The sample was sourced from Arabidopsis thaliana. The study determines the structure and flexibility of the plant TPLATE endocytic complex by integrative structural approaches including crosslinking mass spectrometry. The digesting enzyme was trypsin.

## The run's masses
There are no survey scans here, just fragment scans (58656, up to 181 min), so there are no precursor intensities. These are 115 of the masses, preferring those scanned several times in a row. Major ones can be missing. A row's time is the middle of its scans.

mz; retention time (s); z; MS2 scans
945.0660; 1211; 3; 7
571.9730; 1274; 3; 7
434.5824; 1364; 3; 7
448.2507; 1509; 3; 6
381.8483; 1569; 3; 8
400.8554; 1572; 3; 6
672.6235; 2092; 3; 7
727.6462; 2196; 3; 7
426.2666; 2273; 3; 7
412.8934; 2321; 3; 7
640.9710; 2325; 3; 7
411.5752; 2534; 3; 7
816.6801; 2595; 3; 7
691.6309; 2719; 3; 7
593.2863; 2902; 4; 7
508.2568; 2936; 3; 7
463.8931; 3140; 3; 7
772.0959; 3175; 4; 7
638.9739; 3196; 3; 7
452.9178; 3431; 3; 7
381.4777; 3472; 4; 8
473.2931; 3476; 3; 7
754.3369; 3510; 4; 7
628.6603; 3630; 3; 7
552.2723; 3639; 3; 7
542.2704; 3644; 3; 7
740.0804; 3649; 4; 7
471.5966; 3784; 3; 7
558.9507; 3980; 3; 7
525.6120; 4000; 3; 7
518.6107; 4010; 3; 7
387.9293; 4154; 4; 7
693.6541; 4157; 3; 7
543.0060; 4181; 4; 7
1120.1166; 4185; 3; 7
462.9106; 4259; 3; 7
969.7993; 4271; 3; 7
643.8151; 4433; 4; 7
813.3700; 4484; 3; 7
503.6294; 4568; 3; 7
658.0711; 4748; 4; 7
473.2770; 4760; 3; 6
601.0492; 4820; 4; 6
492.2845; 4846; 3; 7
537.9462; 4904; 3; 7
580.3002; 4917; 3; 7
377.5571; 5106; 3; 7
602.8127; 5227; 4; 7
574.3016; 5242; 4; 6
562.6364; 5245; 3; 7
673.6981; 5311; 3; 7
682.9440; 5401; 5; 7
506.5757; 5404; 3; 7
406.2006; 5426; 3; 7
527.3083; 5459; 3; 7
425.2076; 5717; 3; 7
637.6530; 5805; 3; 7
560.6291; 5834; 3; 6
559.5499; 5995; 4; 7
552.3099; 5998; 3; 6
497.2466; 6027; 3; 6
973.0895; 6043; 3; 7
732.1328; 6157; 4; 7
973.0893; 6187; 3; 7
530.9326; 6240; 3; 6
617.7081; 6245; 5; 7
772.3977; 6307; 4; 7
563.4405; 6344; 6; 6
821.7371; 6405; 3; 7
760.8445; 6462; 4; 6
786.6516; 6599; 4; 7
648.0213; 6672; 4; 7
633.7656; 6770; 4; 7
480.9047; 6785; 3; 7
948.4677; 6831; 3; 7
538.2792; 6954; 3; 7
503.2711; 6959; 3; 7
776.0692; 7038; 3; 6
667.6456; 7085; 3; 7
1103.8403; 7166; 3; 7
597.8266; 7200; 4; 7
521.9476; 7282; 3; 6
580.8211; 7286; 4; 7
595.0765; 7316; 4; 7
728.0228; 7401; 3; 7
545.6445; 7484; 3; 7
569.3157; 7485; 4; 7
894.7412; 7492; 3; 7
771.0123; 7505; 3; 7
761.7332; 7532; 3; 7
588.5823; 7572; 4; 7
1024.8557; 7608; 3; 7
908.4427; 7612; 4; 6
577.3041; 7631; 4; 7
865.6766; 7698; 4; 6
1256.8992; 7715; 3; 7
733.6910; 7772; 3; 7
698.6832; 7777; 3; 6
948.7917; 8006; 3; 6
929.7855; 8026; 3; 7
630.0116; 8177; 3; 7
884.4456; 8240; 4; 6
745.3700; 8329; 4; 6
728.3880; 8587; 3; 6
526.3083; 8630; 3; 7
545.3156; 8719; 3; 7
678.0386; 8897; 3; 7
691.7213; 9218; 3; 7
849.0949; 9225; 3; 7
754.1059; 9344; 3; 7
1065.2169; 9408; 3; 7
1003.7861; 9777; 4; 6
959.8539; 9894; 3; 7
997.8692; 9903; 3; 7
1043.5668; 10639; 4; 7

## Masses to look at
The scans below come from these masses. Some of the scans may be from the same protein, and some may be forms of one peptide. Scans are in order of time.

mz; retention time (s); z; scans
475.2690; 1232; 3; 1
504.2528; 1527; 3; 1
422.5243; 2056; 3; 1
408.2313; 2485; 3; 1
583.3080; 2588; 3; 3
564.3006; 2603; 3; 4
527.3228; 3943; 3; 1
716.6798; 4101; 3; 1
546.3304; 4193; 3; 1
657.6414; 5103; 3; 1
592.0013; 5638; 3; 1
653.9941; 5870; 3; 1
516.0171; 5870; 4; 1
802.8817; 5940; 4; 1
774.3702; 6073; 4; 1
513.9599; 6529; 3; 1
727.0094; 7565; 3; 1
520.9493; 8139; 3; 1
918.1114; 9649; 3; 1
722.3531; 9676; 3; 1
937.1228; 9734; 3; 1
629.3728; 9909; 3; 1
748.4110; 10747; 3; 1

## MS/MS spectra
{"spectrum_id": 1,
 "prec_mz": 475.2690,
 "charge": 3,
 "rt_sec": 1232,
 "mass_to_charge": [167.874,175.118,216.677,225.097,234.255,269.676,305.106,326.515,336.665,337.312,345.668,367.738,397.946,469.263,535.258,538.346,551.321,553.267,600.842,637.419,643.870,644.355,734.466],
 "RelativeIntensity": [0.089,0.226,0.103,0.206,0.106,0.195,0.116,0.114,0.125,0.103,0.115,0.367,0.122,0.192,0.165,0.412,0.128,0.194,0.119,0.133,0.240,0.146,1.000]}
Annotated peaks: 175.12 (y1 +R), 538.35 (y4 +HLI), 269.68 (y4 2+), 637.42 (y5 +V), 734.47 (y6 +P), 367.74 (y6 2+), 643.87 (y12 2+), 225.10 (b2 +HS), 553.27 (b6), 345.67 (b7 2+ +H), 535.26 (b6-H2O), 336.67 (b7-H2O 2+), 469.26 (prec-H2O 3+)
Candidate: HSVGATHPVHLIR
Confidence in the match: very strong, 99%
From: Ricin B-like lectin EULS3 (EULS3, Q945P1)

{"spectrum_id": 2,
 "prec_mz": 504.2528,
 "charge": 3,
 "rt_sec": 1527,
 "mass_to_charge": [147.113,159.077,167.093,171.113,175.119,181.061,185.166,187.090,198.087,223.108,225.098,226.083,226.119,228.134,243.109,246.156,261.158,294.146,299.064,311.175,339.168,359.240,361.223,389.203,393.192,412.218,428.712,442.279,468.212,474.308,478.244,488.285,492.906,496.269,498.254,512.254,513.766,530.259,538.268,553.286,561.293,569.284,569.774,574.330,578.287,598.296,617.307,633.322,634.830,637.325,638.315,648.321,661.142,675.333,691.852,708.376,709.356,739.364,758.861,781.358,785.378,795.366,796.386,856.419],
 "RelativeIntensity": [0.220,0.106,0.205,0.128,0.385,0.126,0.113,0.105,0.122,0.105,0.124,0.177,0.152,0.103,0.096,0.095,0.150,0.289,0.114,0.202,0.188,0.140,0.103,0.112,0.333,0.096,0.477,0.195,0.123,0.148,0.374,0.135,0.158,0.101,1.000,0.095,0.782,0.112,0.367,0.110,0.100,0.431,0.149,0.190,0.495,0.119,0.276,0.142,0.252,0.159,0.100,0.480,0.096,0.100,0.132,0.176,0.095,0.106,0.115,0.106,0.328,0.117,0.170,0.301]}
Annotated peaks: 147.11 (y1 +K), 261.16 (y2 +N), 488.29 (y4 +VQ), 648.32 (y5 +C(+57.02)), 785.38 (y6 +H), 393.19 (y6 2+), 856.42 (y7 +A), 428.71 (y7 2+), 478.24 (y8 2+ +V), 513.77 (y9 2+ +A), 578.29 (y10 2+ +E), 634.83 (y11 2+ +L), 691.85 (y12 2+ +N), 243.11 (b2 +QN), 569.28 (y10-H2O 2+), 569.77 (y10-NH3 2+), 225.10 (b2-H2O), 226.08 (b2-NH3), 339.17 (b3-NH3), 468.21 (b4-NH3), 538.27 (b5-H2O), 637.33 (b6-H2O), 638.32 (b6-NH3), 708.38 (b7-H2O), 709.36 (b7-NH3), 498.25 (prec-H2O 3+), 171.11 (int. AV), 228.13 (int. NL)
Candidate: QNLEAVAHC(+57.02)VQNK
Confidence in the match: very strong, 99%
From: Midasin (MDN1, A0A1P8AUY4)

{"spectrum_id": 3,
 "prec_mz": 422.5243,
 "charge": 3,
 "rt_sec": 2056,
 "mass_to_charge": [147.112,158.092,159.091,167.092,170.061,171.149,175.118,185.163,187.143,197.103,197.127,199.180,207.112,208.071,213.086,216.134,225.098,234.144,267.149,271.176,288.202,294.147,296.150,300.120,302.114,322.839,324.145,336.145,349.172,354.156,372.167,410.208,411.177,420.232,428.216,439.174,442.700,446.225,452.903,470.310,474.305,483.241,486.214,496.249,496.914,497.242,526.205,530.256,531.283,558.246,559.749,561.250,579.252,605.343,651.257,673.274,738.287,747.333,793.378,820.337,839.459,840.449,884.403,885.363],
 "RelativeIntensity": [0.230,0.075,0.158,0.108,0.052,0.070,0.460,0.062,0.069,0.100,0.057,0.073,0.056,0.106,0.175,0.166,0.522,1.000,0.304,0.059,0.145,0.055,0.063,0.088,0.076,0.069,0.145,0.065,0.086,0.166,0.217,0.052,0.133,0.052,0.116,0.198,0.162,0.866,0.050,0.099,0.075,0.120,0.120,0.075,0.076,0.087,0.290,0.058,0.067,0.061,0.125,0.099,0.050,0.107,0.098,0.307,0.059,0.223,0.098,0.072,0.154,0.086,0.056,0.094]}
Annotated peaks: 147.11 (y1 +K), 234.14 (y2 +S), 349.17 (y3 +D), 446.23 (y4 +P), 561.25 (y5 +D), 747.33 (y6 +W), 884.40 (y7 +H), 442.70 (y7 2+), 486.21 (y8 2+ +S), 559.75 (y9 2+ +F), 820.34 (b6), 216.13 (y2-H2O), 428.22 (y4-H2O), 267.15 (a2), 300.12 (int. PDS), 354.16 (int. FSH-H2O), 372.17 (int. FSH), 411.18 (int. SHW), 439.17 (int. HWD), 526.21 (int. SHWD), 558.25 (int. FSHW), 159.09 (Imm-W)
Candidate: FFSHWDPDSK
Confidence in the match: very strong, 99%
From: hypothetical protein (AT9943_LOCUS8299, A0A7G2EEZ1)

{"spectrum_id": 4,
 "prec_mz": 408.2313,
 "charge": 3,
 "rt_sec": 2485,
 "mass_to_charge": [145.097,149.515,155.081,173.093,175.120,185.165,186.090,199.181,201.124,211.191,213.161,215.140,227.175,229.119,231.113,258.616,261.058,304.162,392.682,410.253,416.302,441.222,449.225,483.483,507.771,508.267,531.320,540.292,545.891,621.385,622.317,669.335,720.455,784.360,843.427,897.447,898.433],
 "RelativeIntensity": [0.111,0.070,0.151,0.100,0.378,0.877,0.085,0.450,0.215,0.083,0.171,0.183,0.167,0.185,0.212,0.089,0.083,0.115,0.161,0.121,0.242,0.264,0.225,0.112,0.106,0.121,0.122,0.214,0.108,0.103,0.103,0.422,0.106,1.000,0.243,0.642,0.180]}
Annotated peaks: 175.12 (y1 +R), 304.16 (y2 +E), 441.22 (y3 +H), 540.29 (y4 +V), 669.34 (y5 +E), 784.36 (y6 +D), 392.68 (y6 2+), 897.45 (y7 +L), 449.23 (y7 2+), 213.16 (b2 +VI), 185.17 (a2), 199.18 (int. II-CO), 201.12 (int. LD-CO), 227.18 (int. II), 229.12 (int. LD)
Candidate: VIILDEVHER
Confidence in the match: very strong, 99%
From: DExH-box ATP-dependent RNA helicase DExH8 (At2g47680, O22243)

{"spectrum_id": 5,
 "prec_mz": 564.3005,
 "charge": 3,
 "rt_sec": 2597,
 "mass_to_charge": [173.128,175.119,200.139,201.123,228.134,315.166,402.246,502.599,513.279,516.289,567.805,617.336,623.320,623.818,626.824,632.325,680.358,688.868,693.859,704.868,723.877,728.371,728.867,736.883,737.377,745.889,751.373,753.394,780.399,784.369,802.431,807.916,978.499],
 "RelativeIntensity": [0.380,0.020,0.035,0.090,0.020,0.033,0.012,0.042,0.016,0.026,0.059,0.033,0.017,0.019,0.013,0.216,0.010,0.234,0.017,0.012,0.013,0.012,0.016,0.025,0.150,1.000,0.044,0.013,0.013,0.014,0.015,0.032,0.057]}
Annotated peaks: 175.12 (y1 +R), 402.25 (y3 +LN), 516.29 (y4 +N), 617.34 (y5 +T), 780.40 (y6 +Y), 978.50 (y8 +PT), 567.81 (y9 2+ +R), 632.33 (y10 2+ +E), 688.87 (y11 2+ +I), 745.89 (y12 2+ +N), 802.43 (y13 2+ +L), 201.12 (b2 +SL), 315.17 (b3 +N), 623.32 (y10-H2O 2+), 623.82 (y10-NH3 2+), 680.36 (y11-NH3 2+), 736.88 (y12-H2O 2+), 737.38 (y12-NH3 2+), 173.13 (a2), 200.14 (int. LN-CO), 228.13 (int. LN), 513.28 (int. NIER)
Candidate: SLNIERPTYTNLNR
Confidence in the match: very strong, 99%
From: Tubulin alpha-6 chain (TUBA6, P29511)

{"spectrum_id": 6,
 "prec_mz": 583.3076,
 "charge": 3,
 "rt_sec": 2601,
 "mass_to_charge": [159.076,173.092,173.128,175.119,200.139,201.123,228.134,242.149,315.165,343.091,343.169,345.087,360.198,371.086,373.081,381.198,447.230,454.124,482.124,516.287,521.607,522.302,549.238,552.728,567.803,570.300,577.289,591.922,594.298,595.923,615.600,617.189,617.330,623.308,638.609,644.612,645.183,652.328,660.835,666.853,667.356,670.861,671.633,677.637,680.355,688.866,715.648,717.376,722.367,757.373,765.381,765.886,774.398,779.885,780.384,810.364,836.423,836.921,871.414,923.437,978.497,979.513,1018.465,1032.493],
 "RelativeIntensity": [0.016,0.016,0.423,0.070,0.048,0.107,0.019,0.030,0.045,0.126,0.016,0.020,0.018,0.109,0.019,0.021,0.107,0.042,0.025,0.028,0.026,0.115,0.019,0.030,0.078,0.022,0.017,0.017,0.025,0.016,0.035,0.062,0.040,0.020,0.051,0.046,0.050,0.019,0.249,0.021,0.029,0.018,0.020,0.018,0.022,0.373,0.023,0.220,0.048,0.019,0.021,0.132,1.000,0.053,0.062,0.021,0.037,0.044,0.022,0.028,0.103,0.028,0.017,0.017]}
Against scan 5, this peptide measures about 57.02 Da heavier. Shared peaks include that scan's b2, b3, y1, y4, y5, y8 and y9 2+. Moved by the same mass, divided by the ion's charge: that scan's y10 2+ to 660.84, y11 2+ to 717.38, y12 2+ to 774.40.
Annotated peaks: 175.12 (y1 +R), 516.29 (y4 +NLN), 617.33 (y5 +T), 978.50 (y8 +PTY), 567.80 (y9 2+ +R), 660.84 (y10 2+ +E(+57.02)), 717.38 (y11 2+ +I), 774.40 (y12 2+ +N), 201.12 (b2 +SL), 315.17 (b3 +N), 652.33 (y10-NH3 2+), 765.89 (y12-NH3 2+), 173.13 (a2), 200.14 (int. LN-CO), 228.13 (int. LN), 343.17 (int. E(+57.02)R), 570.30 (int. NIE(+57.02)R)
Candidate: SLNIE(+57.02)RPTYTNLNR
Confidence in the match: strong, 90%
From: Tubulin alpha-6 chain (TUBA6, P29511)

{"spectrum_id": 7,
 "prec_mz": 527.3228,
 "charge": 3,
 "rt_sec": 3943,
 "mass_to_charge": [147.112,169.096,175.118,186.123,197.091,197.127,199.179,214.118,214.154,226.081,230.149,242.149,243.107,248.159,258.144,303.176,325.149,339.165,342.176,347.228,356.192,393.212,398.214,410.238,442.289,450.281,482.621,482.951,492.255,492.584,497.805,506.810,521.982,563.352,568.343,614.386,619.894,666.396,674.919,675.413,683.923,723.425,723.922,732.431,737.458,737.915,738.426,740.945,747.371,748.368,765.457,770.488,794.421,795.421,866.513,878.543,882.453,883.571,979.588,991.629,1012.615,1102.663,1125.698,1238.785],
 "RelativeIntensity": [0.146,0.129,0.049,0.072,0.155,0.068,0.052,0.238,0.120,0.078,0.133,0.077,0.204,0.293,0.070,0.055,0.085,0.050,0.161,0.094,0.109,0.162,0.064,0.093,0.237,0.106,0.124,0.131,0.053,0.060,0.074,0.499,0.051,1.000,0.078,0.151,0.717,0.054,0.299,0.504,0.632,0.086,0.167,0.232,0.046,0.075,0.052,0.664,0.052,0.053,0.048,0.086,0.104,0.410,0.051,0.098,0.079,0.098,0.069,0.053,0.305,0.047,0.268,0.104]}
Annotated peaks: 147.11 (y1 +K), 248.16 (y2 +T), 347.23 (y3 +V), 614.39 (y6 +PGI), 770.49 (y7 +R), 883.57 (y8 +I), 442.29 (y8 2+), 1012.62 (y9 +E), 506.81 (y9 2+), 1125.70 (y10 +I), 563.35 (y10 2+), 1238.79 (y11 +L), 619.89 (y11 2+), 683.92 (y12 2+ +Q), 740.95 (y13 2+ +N), 214.12 (b2 +VN), 342.18 (b3 +Q), 568.34 (b5 +LI), 230.15 (y2-H2O), 497.81 (y9-H2O 2+), 674.92 (y12-H2O 2+), 675.41 (y12-NH3 2+), 732.43 (y13-NH3 2+), 197.09 (b2-NH3), 325.15 (b3-NH3), 186.12 (a2), 214.15 (int. QL-CO), 242.15 (int. QL), 243.11 (int. NQ), 356.19 (int. NQL)
Candidate: VNQLIEIRPGIVTK
Confidence in the match: very strong, 99%
From: protein-synthesizing GTPase (At1g04170, A0A384KBB6)

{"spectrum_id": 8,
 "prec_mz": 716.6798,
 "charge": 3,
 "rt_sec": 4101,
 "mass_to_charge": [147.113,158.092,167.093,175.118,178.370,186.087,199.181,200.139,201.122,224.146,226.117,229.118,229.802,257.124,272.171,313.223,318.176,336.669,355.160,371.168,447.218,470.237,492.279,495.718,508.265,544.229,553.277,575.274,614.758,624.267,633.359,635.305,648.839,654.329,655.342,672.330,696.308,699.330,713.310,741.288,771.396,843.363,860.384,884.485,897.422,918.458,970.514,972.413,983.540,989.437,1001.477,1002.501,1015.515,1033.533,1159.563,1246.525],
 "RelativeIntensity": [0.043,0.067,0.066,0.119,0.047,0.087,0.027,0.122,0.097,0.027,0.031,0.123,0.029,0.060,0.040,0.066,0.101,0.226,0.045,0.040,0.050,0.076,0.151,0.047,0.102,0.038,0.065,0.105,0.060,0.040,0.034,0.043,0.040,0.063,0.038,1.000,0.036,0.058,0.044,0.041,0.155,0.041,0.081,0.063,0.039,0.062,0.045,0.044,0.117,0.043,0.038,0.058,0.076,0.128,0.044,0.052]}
Annotated peaks: 147.11 (y1 +K), 318.18 (y4 +GGG), 447.22 (y5 +E), 575.27 (y7 +GA), 672.33 (y8 +P), 336.67 (y8 2+), 771.40 (y9 +V), 884.49 (y10 +L), 186.09 (b2 +NA), 257.12 (b3 +A), 371.17 (b4 +N), 470.24 (b5 +V), 713.31 (b7 +EN), 860.38 (b8 +F), 989.44 (b9 +E), 654.33 (y8-H2O), 843.36 (b8-NH3), 972.41 (b9-NH3), 1246.53 (b12-H2O), 158.09 (a2), 201.12 (int. SL), 226.12 (int. PGA), 229.12 (int. VE), 355.16 (int. PGAE)
Candidate: NAANVENFESTSLVPGAEGGGK
Confidence in the match: very strong, 99%
From: Transcriptional adapter ADA2b (ADA2B, Q9ATB4)

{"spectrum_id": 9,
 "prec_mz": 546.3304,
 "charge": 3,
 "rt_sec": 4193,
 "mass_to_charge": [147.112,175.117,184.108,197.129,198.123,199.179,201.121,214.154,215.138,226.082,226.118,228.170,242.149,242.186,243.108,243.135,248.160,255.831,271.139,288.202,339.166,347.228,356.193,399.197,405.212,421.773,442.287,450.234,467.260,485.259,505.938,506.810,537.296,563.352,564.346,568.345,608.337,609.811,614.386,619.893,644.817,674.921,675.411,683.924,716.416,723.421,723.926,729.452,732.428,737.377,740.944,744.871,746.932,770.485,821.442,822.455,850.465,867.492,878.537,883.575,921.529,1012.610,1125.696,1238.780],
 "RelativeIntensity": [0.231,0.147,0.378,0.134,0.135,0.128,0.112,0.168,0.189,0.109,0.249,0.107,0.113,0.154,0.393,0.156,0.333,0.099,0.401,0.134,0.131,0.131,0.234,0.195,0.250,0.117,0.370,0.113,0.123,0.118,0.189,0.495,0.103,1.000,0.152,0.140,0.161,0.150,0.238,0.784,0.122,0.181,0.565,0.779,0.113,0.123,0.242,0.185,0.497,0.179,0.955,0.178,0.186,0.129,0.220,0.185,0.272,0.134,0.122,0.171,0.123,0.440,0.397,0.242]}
Compared with scan 7, this peptide measures about 57.02 Da heavier. The peaks in common include scan 7's y9, y9 2+, y10, y10 2+, y11, y11 2+, y12 2+ and y13 2+. Shifted by that mass: scan 7's b2 to 271.14, b3 to 399.20.
Annotated peaks: 147.11 (y1 +K), 248.16 (y2 +T), 347.23 (y3 +V), 614.39 (y6 +PGI), 770.49 (y7 +R), 883.58 (y8 +I), 442.29 (y8 2+), 1012.61 (y9 +E), 506.81 (y9 2+), 1125.70 (y10 +I), 563.35 (y10 2+), 1238.78 (y11 +L), 619.89 (y11 2+), 683.92 (y12 2+ +Q), 740.94 (y13 2+ +N), 271.14 (b2 +(+57.02)-VN), 399.20 (b3 +Q), 867.49 (b7), 674.92 (y12-H2O 2+), 675.41 (y12-NH3 2+), 732.43 (y13-NH3 2+), 608.34 (b5-NH3), 737.38 (b6-NH3), 850.47 (b7-NH3), 214.15 (int. QL-CO), 215.14 (int. IE-CO), 242.15 (int. QL), 243.11 (int. NQ), 243.14 (int. IE), 356.19 (int. NQL)
Candidate: (+57.02)-VNQLIEIRPGIVTK
Confidence in the match: moderate, 70%
Could also be: another sequence or form, very weak, 30%
From: protein-synthesizing GTPase (At1g04170, A0A384KBB6), if the peptide is right

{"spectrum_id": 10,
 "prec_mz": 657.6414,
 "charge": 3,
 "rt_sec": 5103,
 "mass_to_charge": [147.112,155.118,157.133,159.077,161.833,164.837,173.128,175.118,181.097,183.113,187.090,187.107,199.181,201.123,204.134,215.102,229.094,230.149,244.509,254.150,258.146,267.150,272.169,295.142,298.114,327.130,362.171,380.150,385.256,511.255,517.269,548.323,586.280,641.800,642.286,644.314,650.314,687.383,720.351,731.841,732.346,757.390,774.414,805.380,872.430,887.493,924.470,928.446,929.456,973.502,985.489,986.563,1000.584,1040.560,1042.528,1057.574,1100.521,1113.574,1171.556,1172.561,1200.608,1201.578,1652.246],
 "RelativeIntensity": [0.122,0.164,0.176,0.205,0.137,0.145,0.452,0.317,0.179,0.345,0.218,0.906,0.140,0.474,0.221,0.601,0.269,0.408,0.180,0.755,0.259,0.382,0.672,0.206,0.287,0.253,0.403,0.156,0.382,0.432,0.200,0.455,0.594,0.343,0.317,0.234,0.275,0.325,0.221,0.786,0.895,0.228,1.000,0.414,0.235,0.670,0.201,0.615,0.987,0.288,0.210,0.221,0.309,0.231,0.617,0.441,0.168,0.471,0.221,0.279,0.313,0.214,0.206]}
Annotated peaks: 175.12 (y1 +R), 272.17 (y2 +P), 385.26 (y3 +I), 548.32 (y4 +Y), 985.49 (y7 +DQH(+57.02)), 1100.52 (y8 +D), 1171.56 (y9 +A), 586.28 (y9 2+), 650.31 (y10 2+ +Q), 731.84 (y11 2+ +Y), 805.38 (y12 2+ +F), 928.45 (y14 2+ +VF), 215.10 (b2 +DV), 362.17 (b3 +F), 641.80 (y10-NH3 2+), 187.11 (a2), 732.35 (y11 2+ 13C), 1172.56 (y9 13C)
Candidate: DVFFYQADDQH(+57.02)YIPR
Confidence in the match: moderate, 65%
Could also be: DVFFYQADD(+57.02)QHYIPR, very weak, 5%; another sequence or form, very weak, 30%
Same sequence; the site is what is uncertain.
From: Tubulin gamma-2 chain (TUBG2, P38558) (or a close relative), if the peptide is right

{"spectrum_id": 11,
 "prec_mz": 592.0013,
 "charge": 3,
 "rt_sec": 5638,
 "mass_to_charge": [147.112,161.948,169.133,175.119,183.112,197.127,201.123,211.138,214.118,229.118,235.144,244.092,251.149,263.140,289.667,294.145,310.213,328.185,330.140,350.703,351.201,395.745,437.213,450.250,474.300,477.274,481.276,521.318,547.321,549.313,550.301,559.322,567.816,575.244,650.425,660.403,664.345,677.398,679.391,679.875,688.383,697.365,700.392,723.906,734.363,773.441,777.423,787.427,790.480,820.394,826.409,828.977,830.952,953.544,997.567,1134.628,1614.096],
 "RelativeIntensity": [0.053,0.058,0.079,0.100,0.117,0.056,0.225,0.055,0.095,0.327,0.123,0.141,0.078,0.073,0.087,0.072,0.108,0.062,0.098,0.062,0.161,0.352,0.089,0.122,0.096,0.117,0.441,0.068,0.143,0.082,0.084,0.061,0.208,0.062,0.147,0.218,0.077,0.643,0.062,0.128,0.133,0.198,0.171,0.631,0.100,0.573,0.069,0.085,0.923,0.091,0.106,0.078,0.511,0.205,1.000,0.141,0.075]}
Annotated peaks: 175.12 (y1 +R), 474.30 (y4 +VIS), 700.39 (y6 +PE), 350.70 (y6 2+), 787.43 (y7 +S), 997.57 (y9 +PL), 1134.63 (y10 +H), 567.82 (y10 2+), 688.38 (y12 2+ +QL), 723.91 (y13 2+ +A), 773.44 (y14 2+ +V), 830.95 (y15 2+ +D), 229.12 (b2 +LD), 328.19 (b3 +V), 777.42 (b7), 679.39 (y12-H2O 2+), 679.88 (y12-NH3 2+), 201.12 (a2), 251.15 (int. LH)
Candidate: LDVAQLHPLSPEVISR
Confidence in the match: very strong, 99%
From: a variant or close relative of protein-synthesizing GTPase (At1g04170, A0A384KBB6)

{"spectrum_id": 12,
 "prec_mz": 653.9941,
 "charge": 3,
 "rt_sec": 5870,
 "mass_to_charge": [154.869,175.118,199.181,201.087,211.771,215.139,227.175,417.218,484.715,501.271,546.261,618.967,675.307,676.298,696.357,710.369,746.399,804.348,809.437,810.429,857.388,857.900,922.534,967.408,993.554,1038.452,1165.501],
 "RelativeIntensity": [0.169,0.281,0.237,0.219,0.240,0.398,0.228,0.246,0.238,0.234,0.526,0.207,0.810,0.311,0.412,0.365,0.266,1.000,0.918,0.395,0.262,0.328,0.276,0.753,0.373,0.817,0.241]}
Annotated peaks: 175.12 (y1 +R), 417.22 (y3 +QN), 546.26 (y4 +E), 675.31 (y5 +E), 804.35 (y6 +E), 967.41 (y7 +Y), 1038.45 (y8 +A), 696.36 (b7), 809.44 (b8 +L), 922.53 (b9 +I), 993.55 (b10 +A), 199.18 (int. LI-CO), 227.18 (int. LI)
Candidate: VPLAGEELIAYEEEQNR
Confidence in the match: very strong, 99%
From: Cleavage and polyadenylation specificity factor subunit 2 (CPSF100, Q9LKF9)

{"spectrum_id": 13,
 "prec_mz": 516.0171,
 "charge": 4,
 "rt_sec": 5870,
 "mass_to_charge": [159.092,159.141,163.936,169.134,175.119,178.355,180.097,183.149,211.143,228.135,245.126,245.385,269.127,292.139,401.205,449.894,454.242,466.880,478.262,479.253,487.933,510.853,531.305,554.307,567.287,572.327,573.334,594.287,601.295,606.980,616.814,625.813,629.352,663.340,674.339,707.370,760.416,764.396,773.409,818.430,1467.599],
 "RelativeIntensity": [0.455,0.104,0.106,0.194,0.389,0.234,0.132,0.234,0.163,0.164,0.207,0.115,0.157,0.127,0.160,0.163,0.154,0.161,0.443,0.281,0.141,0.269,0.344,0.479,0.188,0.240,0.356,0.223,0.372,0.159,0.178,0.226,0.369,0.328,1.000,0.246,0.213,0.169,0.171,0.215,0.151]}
Annotated peaks: 175.12 (y1 +R), 531.31 (y4 +WAV), 818.43 (y6 +WT), 625.81 (y10 2+), 674.34 (y11 2+ +P), 449.89 (y11 3+), 479.25 (y16 4+), 245.13 (b2 +FP), 601.30 (b5 +VQE), 401.21 (y6-NH3 2+), 616.81 (y10-H2O 2+), 454.24 (b4-H2O), 292.14 (int. PGH), 159.09 (Imm-W)
Candidate: FPVQELPGHTHWTWAVR
Confidence in the match: strong, 90%
From: WD repeat-containing protein DWA2 (DWA2, Q6NPN9)

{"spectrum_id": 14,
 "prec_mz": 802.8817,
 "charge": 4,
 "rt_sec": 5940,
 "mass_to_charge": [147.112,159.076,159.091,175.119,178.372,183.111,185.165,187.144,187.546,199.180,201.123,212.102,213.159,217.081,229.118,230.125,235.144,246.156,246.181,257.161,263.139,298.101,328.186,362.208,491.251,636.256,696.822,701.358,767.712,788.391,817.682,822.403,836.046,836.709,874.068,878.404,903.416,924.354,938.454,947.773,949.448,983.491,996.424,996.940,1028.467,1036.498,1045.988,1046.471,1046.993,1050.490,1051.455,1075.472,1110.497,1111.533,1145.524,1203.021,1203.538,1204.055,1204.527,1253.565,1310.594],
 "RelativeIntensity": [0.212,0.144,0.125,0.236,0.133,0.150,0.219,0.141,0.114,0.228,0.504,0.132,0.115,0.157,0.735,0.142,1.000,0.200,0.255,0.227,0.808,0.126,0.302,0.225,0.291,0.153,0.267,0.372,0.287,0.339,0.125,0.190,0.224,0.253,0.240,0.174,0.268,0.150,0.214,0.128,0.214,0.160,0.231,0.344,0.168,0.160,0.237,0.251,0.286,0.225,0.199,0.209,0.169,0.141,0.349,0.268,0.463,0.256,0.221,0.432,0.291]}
Annotated peaks: 147.11 (y1 +K), 246.18 (y2 +V), 636.26 (y5 +C(+57.02)DD), 1075.47 (y9), 996.42 (y16 2+), 1045.99 (y17 2+ +V), 1145.52 (y19 2+ +AQ), 1203.02 (y20 2+ +D), 1253.57 (y21 2+ +T), 836.05 (y21 3+), 263.14 (b2 +YV), 362.21 (b3 +V), 491.25 (b4 +E), 235.14 (a2), 328.19 (int. VVE)
Candidate: YVVEVLTDAQVYSEHASK(+114.03)PNIDC(+57.02)DDVK
Confidence in the match: very weak, 35%
Could also be: another sequence or form, moderate, 65%
From: Transcription initiation factor TFIID subunit 9 (TAF9, Q9SYH2), if the peptide is right

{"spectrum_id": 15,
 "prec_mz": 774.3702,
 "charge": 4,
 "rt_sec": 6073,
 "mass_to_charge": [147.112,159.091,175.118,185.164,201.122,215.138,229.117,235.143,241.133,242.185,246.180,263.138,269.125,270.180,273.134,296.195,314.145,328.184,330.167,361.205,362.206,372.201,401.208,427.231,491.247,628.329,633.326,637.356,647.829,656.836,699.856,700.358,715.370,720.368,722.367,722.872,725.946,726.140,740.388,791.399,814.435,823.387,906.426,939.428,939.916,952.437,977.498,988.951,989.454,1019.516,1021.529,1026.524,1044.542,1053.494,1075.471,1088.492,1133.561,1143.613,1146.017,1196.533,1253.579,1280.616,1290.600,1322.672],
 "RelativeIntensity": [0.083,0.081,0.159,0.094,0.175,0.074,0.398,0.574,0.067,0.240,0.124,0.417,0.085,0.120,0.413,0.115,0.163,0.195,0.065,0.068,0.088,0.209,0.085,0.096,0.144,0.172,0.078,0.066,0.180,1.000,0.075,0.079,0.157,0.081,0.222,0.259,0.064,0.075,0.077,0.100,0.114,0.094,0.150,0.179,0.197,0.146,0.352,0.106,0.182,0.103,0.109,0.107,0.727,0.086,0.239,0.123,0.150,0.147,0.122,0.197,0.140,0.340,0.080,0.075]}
Annotated peaks: 147.11 (y1 +K), 246.18 (y2 +V), 361.21 (y3 +D), 1075.47 (y9), 1290.60 (y11 +SK), 988.95 (y17 2+), 1088.49 (y19 2+ +AQ), 1146.02 (y20 2+ +D), 1196.53 (y21 2+ +T), 263.14 (b2 +YV), 362.21 (b3 +V), 491.25 (b4 +E), 235.14 (a2), 328.18 (int. VVE), 330.17 (int. LTD), 427.23 (int. SKPN), 989.45 (y17 2+ 13C)
Candidate: YVVEVLTDAQVYSEHASKPNIDC(+57.02)DDVK
Confidence in the match: very strong, 99%
From: Transcription initiation factor TFIID subunit 9 (TAF9, Q9SYH2)

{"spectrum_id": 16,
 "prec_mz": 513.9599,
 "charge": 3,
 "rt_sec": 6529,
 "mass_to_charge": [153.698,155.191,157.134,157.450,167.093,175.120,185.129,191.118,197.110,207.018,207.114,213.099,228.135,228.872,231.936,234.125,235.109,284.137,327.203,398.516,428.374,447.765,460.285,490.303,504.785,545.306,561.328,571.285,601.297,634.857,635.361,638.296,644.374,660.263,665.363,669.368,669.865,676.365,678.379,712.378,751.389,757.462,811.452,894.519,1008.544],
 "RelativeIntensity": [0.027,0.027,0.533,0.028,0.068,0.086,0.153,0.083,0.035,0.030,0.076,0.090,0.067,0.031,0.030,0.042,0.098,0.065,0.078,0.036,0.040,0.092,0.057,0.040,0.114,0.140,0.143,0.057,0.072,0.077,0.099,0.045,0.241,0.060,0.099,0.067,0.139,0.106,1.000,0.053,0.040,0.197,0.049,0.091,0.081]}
Annotated peaks: 175.12 (y1 +R), 545.31 (y4 +EIQ), 644.37 (y5 +V), 757.46 (y6 +L), 894.52 (y7 +H), 447.77 (y7 2+), 504.79 (y8 2+ +N), 561.33 (y9 2+ +L), 634.86 (y10 2+ +F), 678.38 (y11 2+ +S), 185.13 (b2 +AI), 669.37 (y11-H2O 2+), 669.87 (y11-NH3 2+), 157.13 (a2), 207.11 (int. SF-CO), 228.14 (int. LN), 235.11 (int. SF), 635.36 (y10 2+ 13C)
Candidate: AISFLNHLVEIQR
Confidence in the match: very strong, 99%
From: Midasin (MDN1, A0A1P8AUY4)

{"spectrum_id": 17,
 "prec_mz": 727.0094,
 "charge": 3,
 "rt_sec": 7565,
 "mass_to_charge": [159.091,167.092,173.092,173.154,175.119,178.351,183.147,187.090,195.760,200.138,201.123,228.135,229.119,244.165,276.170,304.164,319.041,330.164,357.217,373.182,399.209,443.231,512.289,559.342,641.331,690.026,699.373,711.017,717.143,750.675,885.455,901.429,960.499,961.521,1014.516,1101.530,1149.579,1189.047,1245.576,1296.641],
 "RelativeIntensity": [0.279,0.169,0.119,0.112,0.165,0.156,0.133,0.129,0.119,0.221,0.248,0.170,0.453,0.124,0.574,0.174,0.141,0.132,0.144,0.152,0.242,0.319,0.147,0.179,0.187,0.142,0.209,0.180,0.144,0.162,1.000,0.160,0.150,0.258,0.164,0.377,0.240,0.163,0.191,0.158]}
Annotated peaks: 175.12 (y1 +R), 399.21 (y3 +HS), 512.29 (y4 +I), 641.33 (y5 +E), 885.46 (y7 +PF), 443.23 (y7 2+), 1101.53 (y9 +SE), 229.12 (b2 +LD), 330.16 (b3 +T), 201.12 (a2), 159.09 (Imm-W)
Candidate: LDTWDVNSFSEPFEIHSR
Confidence in the match: very strong, 99%
From: Midasin (MDN1, A0A1P8AUY4)

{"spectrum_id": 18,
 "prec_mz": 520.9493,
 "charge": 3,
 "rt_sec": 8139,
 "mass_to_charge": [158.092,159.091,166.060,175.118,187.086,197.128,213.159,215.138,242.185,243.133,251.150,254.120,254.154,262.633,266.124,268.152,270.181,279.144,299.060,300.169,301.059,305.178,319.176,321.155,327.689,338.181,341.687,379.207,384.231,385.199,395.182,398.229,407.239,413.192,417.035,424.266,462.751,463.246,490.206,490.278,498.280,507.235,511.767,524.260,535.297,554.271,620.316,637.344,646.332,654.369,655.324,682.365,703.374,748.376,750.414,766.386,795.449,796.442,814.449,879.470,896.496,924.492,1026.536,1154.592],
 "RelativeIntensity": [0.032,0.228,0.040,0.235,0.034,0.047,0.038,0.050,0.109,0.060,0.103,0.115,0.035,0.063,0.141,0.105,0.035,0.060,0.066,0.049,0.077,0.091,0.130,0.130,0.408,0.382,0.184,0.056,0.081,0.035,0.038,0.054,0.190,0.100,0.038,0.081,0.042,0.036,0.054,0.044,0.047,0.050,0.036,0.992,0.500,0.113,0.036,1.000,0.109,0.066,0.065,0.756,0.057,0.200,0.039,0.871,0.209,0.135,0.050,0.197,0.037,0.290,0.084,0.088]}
Annotated peaks: 175.12 (y1 +R), 338.18 (y2 +Y), 524.26 (y3 +W), 262.63 (y3 2+), 637.34 (y4 +L), 319.18 (y4 2+), 766.39 (y5 +E), 879.47 (y6 +L), 1026.54 (y7 +F), 1154.59 (y8 +Q), 646.33 (y9 2+ +H), 270.18 (b2 +(+57.02)-VI), 407.24 (b3 +H), 535.30 (b4 +Q), 268.15 (b4 2+), 682.37 (b5 +F), 341.69 (b5 2+), 795.45 (b6 +L), 398.23 (b6 2+), 924.49 (b7 +E), 462.75 (b7 2+), 158.09 (y1-NH3), 321.16 (y2-NH3), 507.24 (y3-NH3), 254.12 (y3-NH3 2+), 620.32 (y4-NH3), 748.38 (y5-H2O), 242.19 (a2), 654.37 (a5), 896.50 (a7), 215.14 (int. LE-CO), 243.13 (int. LE), 251.15 (int. IH), 266.12 (int. HQ), 300.17 (int. LW), 379.21 (int. IHQ), 413.19 (int. HQF), 159.09 (Imm-W)
Candidate: (+57.02)-VIHQFLELWYR
Confidence in the match: moderate, 65%
Could also be: another sequence or form, very weak, 35%
From: Transcription initiation factor TFIID subunit 9 (TAF9, Q9SYH2), if the peptide is right

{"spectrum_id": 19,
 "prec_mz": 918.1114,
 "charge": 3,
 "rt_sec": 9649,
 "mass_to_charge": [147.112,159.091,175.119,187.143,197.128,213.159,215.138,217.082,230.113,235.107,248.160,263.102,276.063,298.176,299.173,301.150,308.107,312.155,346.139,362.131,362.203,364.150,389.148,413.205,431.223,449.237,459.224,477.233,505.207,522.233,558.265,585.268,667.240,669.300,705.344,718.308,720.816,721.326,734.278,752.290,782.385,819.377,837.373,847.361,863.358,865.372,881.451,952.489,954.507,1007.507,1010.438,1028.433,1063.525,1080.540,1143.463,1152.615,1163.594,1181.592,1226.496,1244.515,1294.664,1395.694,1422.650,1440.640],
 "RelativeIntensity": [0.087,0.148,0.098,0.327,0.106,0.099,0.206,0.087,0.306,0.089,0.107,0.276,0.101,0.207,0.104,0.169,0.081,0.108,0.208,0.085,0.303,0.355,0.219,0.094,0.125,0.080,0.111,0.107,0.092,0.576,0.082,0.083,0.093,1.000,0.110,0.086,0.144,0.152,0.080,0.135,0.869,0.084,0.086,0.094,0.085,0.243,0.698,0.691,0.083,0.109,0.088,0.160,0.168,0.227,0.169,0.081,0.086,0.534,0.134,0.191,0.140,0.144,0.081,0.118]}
Annotated peaks: 147.11 (y1 +K), 248.16 (y2 +T), 362.20 (y3 +N), 522.23 (y4 +C(+57.02)), 669.30 (y5 +F), 782.39 (y6 +I), 881.45 (y7 +V), 952.49 (y8 +A), 1080.54 (y9 +Q), 1181.59 (y10 +T), 263.10 (b2 +FD), 364.15 (b3 +T), 477.23 (b4 +L), 752.29 (b6 +C(+57.02)D), 865.37 (b7 +L), 1028.43 (b8 +Y), 1143.46 (b9 +D), 1244.52 (b10 +T), 505.21 (y4-NH3), 1063.53 (y9-NH3), 1163.59 (y10-H2O), 346.14 (b3-H2O), 459.22 (b4-H2O), 734.28 (b6-H2O), 847.36 (b7-H2O), 1226.50 (b10-H2O), 1440.64 (b12-H2O), 235.11 (a2), 449.24 (a4), 837.37 (a7), 187.14 (int. TL-CO), 197.13 (int. TL-H2O), 213.16 (int. VI), 215.14 (int. TL), 217.08 (int. DT), 230.11 (int. TQ), 276.06 (int. C(+57.02)D), 299.17 (int. QAV), 301.15 (int. TQA), 308.11 (int. FC(+57.02)), 389.15 (int. LC(+57.02)D)
Candidate: FDTLC(+57.02)DLYDTLTITQAVIFC(+57.02)NTK
Confidence in the match: very strong, 99%
From: Eukaryotic initiation factor 4A-III homolog (EIF4A3, Q94A52)

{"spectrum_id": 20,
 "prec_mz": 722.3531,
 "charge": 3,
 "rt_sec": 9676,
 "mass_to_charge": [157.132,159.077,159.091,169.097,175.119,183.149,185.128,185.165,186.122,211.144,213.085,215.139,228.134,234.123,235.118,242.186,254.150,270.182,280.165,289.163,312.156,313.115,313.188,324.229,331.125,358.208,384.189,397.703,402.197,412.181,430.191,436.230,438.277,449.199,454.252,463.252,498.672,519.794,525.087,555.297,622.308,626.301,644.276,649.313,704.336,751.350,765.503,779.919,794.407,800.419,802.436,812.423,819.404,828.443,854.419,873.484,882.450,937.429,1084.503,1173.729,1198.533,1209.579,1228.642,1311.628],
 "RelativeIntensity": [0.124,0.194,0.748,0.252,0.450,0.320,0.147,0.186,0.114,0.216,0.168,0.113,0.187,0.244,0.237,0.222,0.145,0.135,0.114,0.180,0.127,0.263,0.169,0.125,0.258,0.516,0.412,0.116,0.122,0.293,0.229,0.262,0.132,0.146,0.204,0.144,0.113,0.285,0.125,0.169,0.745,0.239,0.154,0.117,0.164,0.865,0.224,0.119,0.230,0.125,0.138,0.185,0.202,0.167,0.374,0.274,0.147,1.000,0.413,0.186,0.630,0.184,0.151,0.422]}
Annotated peaks: 175.12 (y1 +R), 289.16 (y2 +N), 436.23 (y3 +F), 622.31 (y4 +W), 751.35 (y5 +E), 937.43 (y6 +W), 1084.50 (y7 +F), 1198.53 (y8 +N), 1311.63 (y9 +I), 331.13 (b3 +ESN), 430.19 (b4 +V), 644.28 (b6 +VD), 854.42 (b8 +PI), 1228.64 (b11 +INF), 704.34 (y10-NH3 2+), 313.12 (b3-H2O), 412.18 (b4-H2O), 402.20 (a4), 183.15 (int. PI-CO), 211.14 (int. PI), 213.09 (int. DP), 228.13 (int. IN), 312.16 (int. VDP), 313.19 (int. NVV), 324.23 (int. PII), 159.09 (Imm-W)
Candidate: ESNVVDPIINFWEWFNR
Confidence in the match: very strong, 99%
From: Midasin (MDN1, A0A1P8AUY4)

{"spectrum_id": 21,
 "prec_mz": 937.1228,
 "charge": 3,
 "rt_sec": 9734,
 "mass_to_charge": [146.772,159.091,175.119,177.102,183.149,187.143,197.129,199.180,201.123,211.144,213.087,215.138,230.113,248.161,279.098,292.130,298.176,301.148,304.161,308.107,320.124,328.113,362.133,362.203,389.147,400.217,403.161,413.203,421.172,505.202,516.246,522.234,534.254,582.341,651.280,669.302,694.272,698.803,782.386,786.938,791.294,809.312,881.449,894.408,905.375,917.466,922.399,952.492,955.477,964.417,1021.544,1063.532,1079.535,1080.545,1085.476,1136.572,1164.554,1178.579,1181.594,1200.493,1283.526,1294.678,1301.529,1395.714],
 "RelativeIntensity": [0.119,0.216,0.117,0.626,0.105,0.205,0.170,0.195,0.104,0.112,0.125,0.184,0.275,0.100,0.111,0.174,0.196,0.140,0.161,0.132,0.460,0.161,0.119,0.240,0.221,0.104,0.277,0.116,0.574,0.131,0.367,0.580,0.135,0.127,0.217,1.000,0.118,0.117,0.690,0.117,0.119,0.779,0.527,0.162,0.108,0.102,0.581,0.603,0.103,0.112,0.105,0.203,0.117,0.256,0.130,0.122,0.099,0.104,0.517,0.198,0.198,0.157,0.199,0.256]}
Relative to scan 19, this peptide measures about 57.03 Da heavier. Shared peaks include scan 19's y3, y4, y5, y6, y7, y8, y9 and y10. Moved by the same mass: scan 19's b4 to 534.25, b6 to 809.31, b7 to 922.40, b9 to 1200.49, b10 to 1301.53.
Annotated peaks: 248.16 (y2 +TK), 362.20 (y3 +N), 522.23 (y4 +C(+57.02)), 669.30 (y5 +F), 782.39 (y6 +I), 881.45 (y7 +V), 952.49 (y8 +A), 1080.55 (y9 +Q), 1181.59 (y10 +T), 1294.68 (y11 +I), 1395.71 (y12 +T), 320.12 (b2 +(+57.02)-FD), 421.17 (b3 +T), 534.25 (b4 +L), 809.31 (b6 +C(+57.02)D), 922.40 (b7 +L), 1200.49 (b9 +YD), 1301.53 (b10 +T), 505.20 (y4-NH3), 1063.53 (y9-NH3), 1164.55 (y10-NH3), 403.16 (b3-H2O), 516.25 (b4-H2O), 791.29 (b6-H2O), 1283.53 (b10-H2O), 177.10 (a1), 292.13 (a2), 187.14 (int. TL-CO), 197.13 (int. TL-H2O), 215.14 (int. TL), 230.11 (int. TQ), 279.10 (int. YD), 301.15 (int. TQA), 308.11 (int. FC(+57.02)), 389.15 (int. LC(+57.02)D), 400.22 (int. TQAV)
Candidate: (+57.02)-FDTLC(+57.02)DLYDTLTITQAVIFC(+57.02)NTK
Confidence in the match: moderate, 65%
Could also be: FD(+57.02)TLC(+57.02)DLYDTLTITQAVIFC(+57.02)NTK, very weak, 5%; another sequence or form, very weak, 30%
Same sequence; the site is what is uncertain.
From: Eukaryotic initiation factor 4A-III homolog (EIF4A3, Q94A52), if the peptide is right

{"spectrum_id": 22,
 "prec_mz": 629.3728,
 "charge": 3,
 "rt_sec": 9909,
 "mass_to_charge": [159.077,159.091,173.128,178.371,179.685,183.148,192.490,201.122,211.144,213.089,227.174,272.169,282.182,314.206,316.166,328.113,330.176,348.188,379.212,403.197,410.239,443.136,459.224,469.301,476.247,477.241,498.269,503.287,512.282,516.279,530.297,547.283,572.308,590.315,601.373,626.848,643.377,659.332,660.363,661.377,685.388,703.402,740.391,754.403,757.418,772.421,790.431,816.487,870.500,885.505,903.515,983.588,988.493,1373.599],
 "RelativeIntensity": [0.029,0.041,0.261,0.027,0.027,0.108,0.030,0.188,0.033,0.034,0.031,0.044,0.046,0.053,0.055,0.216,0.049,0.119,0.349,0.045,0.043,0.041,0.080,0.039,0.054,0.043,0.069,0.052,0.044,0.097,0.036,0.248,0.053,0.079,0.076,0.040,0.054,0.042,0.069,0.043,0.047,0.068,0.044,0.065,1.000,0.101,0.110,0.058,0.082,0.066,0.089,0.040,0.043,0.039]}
Annotated peaks: 348.19 (y3 +NSK), 476.25 (y4 +Q), 547.28 (y5 +A), 660.36 (y6 +I), 757.42 (y7 +P), 379.21 (y7 2+), 870.50 (y8 +I), 983.59 (y9 +L), 201.12 (b2 +SL), 314.21 (b3 +L), 790.43 (b7), 903.52 (b8 +I), 330.18 (y3-H2O), 740.39 (y7-NH3), 530.30 (b5-H2O), 643.38 (b6-H2O), 772.42 (b7-H2O), 885.51 (b8-H2O), 173.13 (a2), 183.15 (int. IP-CO), 211.14 (int. IP), 227.17 (int. LL), 282.18 (int. PIA), 410.24 (int. PIAQ), 469.30 (int. IEIL), 503.29 (int. FIEI)
Candidate: SLLSFIEILIPIAQNSK
Confidence in the match: very strong, 99%
From: Midasin (MDN1, A0A1P8AUY4)

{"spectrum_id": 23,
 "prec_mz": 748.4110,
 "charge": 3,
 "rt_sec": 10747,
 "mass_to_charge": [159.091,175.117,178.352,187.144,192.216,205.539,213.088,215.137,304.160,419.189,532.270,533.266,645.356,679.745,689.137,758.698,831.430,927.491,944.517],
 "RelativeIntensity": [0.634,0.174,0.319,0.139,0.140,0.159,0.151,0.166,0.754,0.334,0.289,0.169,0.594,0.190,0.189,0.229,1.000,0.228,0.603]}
Annotated peaks: 175.12 (y1 +R), 304.16 (y2 +E), 419.19 (y3 +D), 532.27 (y4 +L), 645.36 (y5 +L), 831.43 (y6 +W), 944.52 (y7 +L), 927.49 (y7-NH3), 187.14 (int. TL-CO), 215.14 (int. TL), 159.09 (Imm-W)
Candidate: EGTLESLITELLLWLLDER
Confidence in the match: strong, 90%
From: Protein MOR1 (MOR1, Q94FN2)

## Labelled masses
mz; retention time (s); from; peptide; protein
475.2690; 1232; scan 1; HSVGATHPVHLIR; EULS3
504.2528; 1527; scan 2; QNLEAVAHC(+57.02)VQNK; MDN1
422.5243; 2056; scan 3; FFSHWDPDSK; hypothetical protein (A0A7G2EEZ1)
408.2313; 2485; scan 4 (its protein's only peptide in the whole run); VIILDEVHER; At2g47680 (rests on one peptide)
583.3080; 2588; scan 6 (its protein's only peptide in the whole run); SLNIE(+57.02)RPTYTNLNR; TUBA6 (rests on one peptide)
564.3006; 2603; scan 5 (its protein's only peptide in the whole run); SLNIERPTYTNLNR; TUBA6 (rests on one peptide)
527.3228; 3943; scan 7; VNQLIEIRPGIVTK; protein-synthesizing GTPase (A0A384KBB6)
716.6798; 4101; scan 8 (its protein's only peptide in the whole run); NAANVENFESTSLVPGAEGGGK; ADA2B (rests on one peptide)
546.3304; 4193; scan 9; (+57.02)-VNQLIEIRPGIVTK (uncertain); protein-synthesizing GTPase (A0A384KBB6), if the peptide is right
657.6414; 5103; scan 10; DVFFYQADDQH(+57.02)YIPR (uncertain); TUBG2 (or a close relative), if the peptide is right
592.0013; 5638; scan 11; LDVAQLHPLSPEVISR; a variant or close relative of protein-synthesizing GTPase (A0A384KBB6)
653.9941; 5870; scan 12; VPLAGEELIAYEEEQNR; CPSF100
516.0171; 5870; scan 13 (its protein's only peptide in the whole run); FPVQELPGHTHWTWAVR; DWA2 (rests on one peptide)
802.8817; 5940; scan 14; YVVEVLTDAQVYSEHASK(+114.03)PNIDC(+57.02)DDVK (only a guess); TAF9, if the peptide is right
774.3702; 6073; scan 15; YVVEVLTDAQVYSEHASKPNIDC(+57.02)DDVK; TAF9
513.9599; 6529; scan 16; AISFLNHLVEIQR; MDN1
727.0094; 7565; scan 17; LDTWDVNSFSEPFEIHSR; MDN1
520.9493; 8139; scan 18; (+57.02)-VIHQFLELWYR (uncertain); TAF9, if the peptide is right
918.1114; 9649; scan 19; FDTLC(+57.02)DLYDTLTITQAVIFC(+57.02)NTK; EIF4A3
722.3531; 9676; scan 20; ESNVVDPIINFWEWFNR; MDN1
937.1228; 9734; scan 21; (+57.02)-FDTLC(+57.02)DLYDTLTITQAVIFC(+57.02)NTK (uncertain); EIF4A3, if the peptide is right
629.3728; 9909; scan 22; SLLSFIEILIPIAQNSK; MDN1
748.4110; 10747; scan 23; EGTLESLITELLLWLLDER; MOR1

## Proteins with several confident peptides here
- Scans 2, 16, 17, 20 and 22: 5 peptides of Midasin (MDN1, A0A1P8AUY4). These scans cover residues 321-338, 1614-1630, 2076-2088, 4180-4192 and 4287-4303 of its 5400 residues.
- Scans 7 and 11: 2 peptides of protein-synthesizing GTPase (At1g04170, A0A384KBB6) or of its close relatives. Scan 9 may belong here too.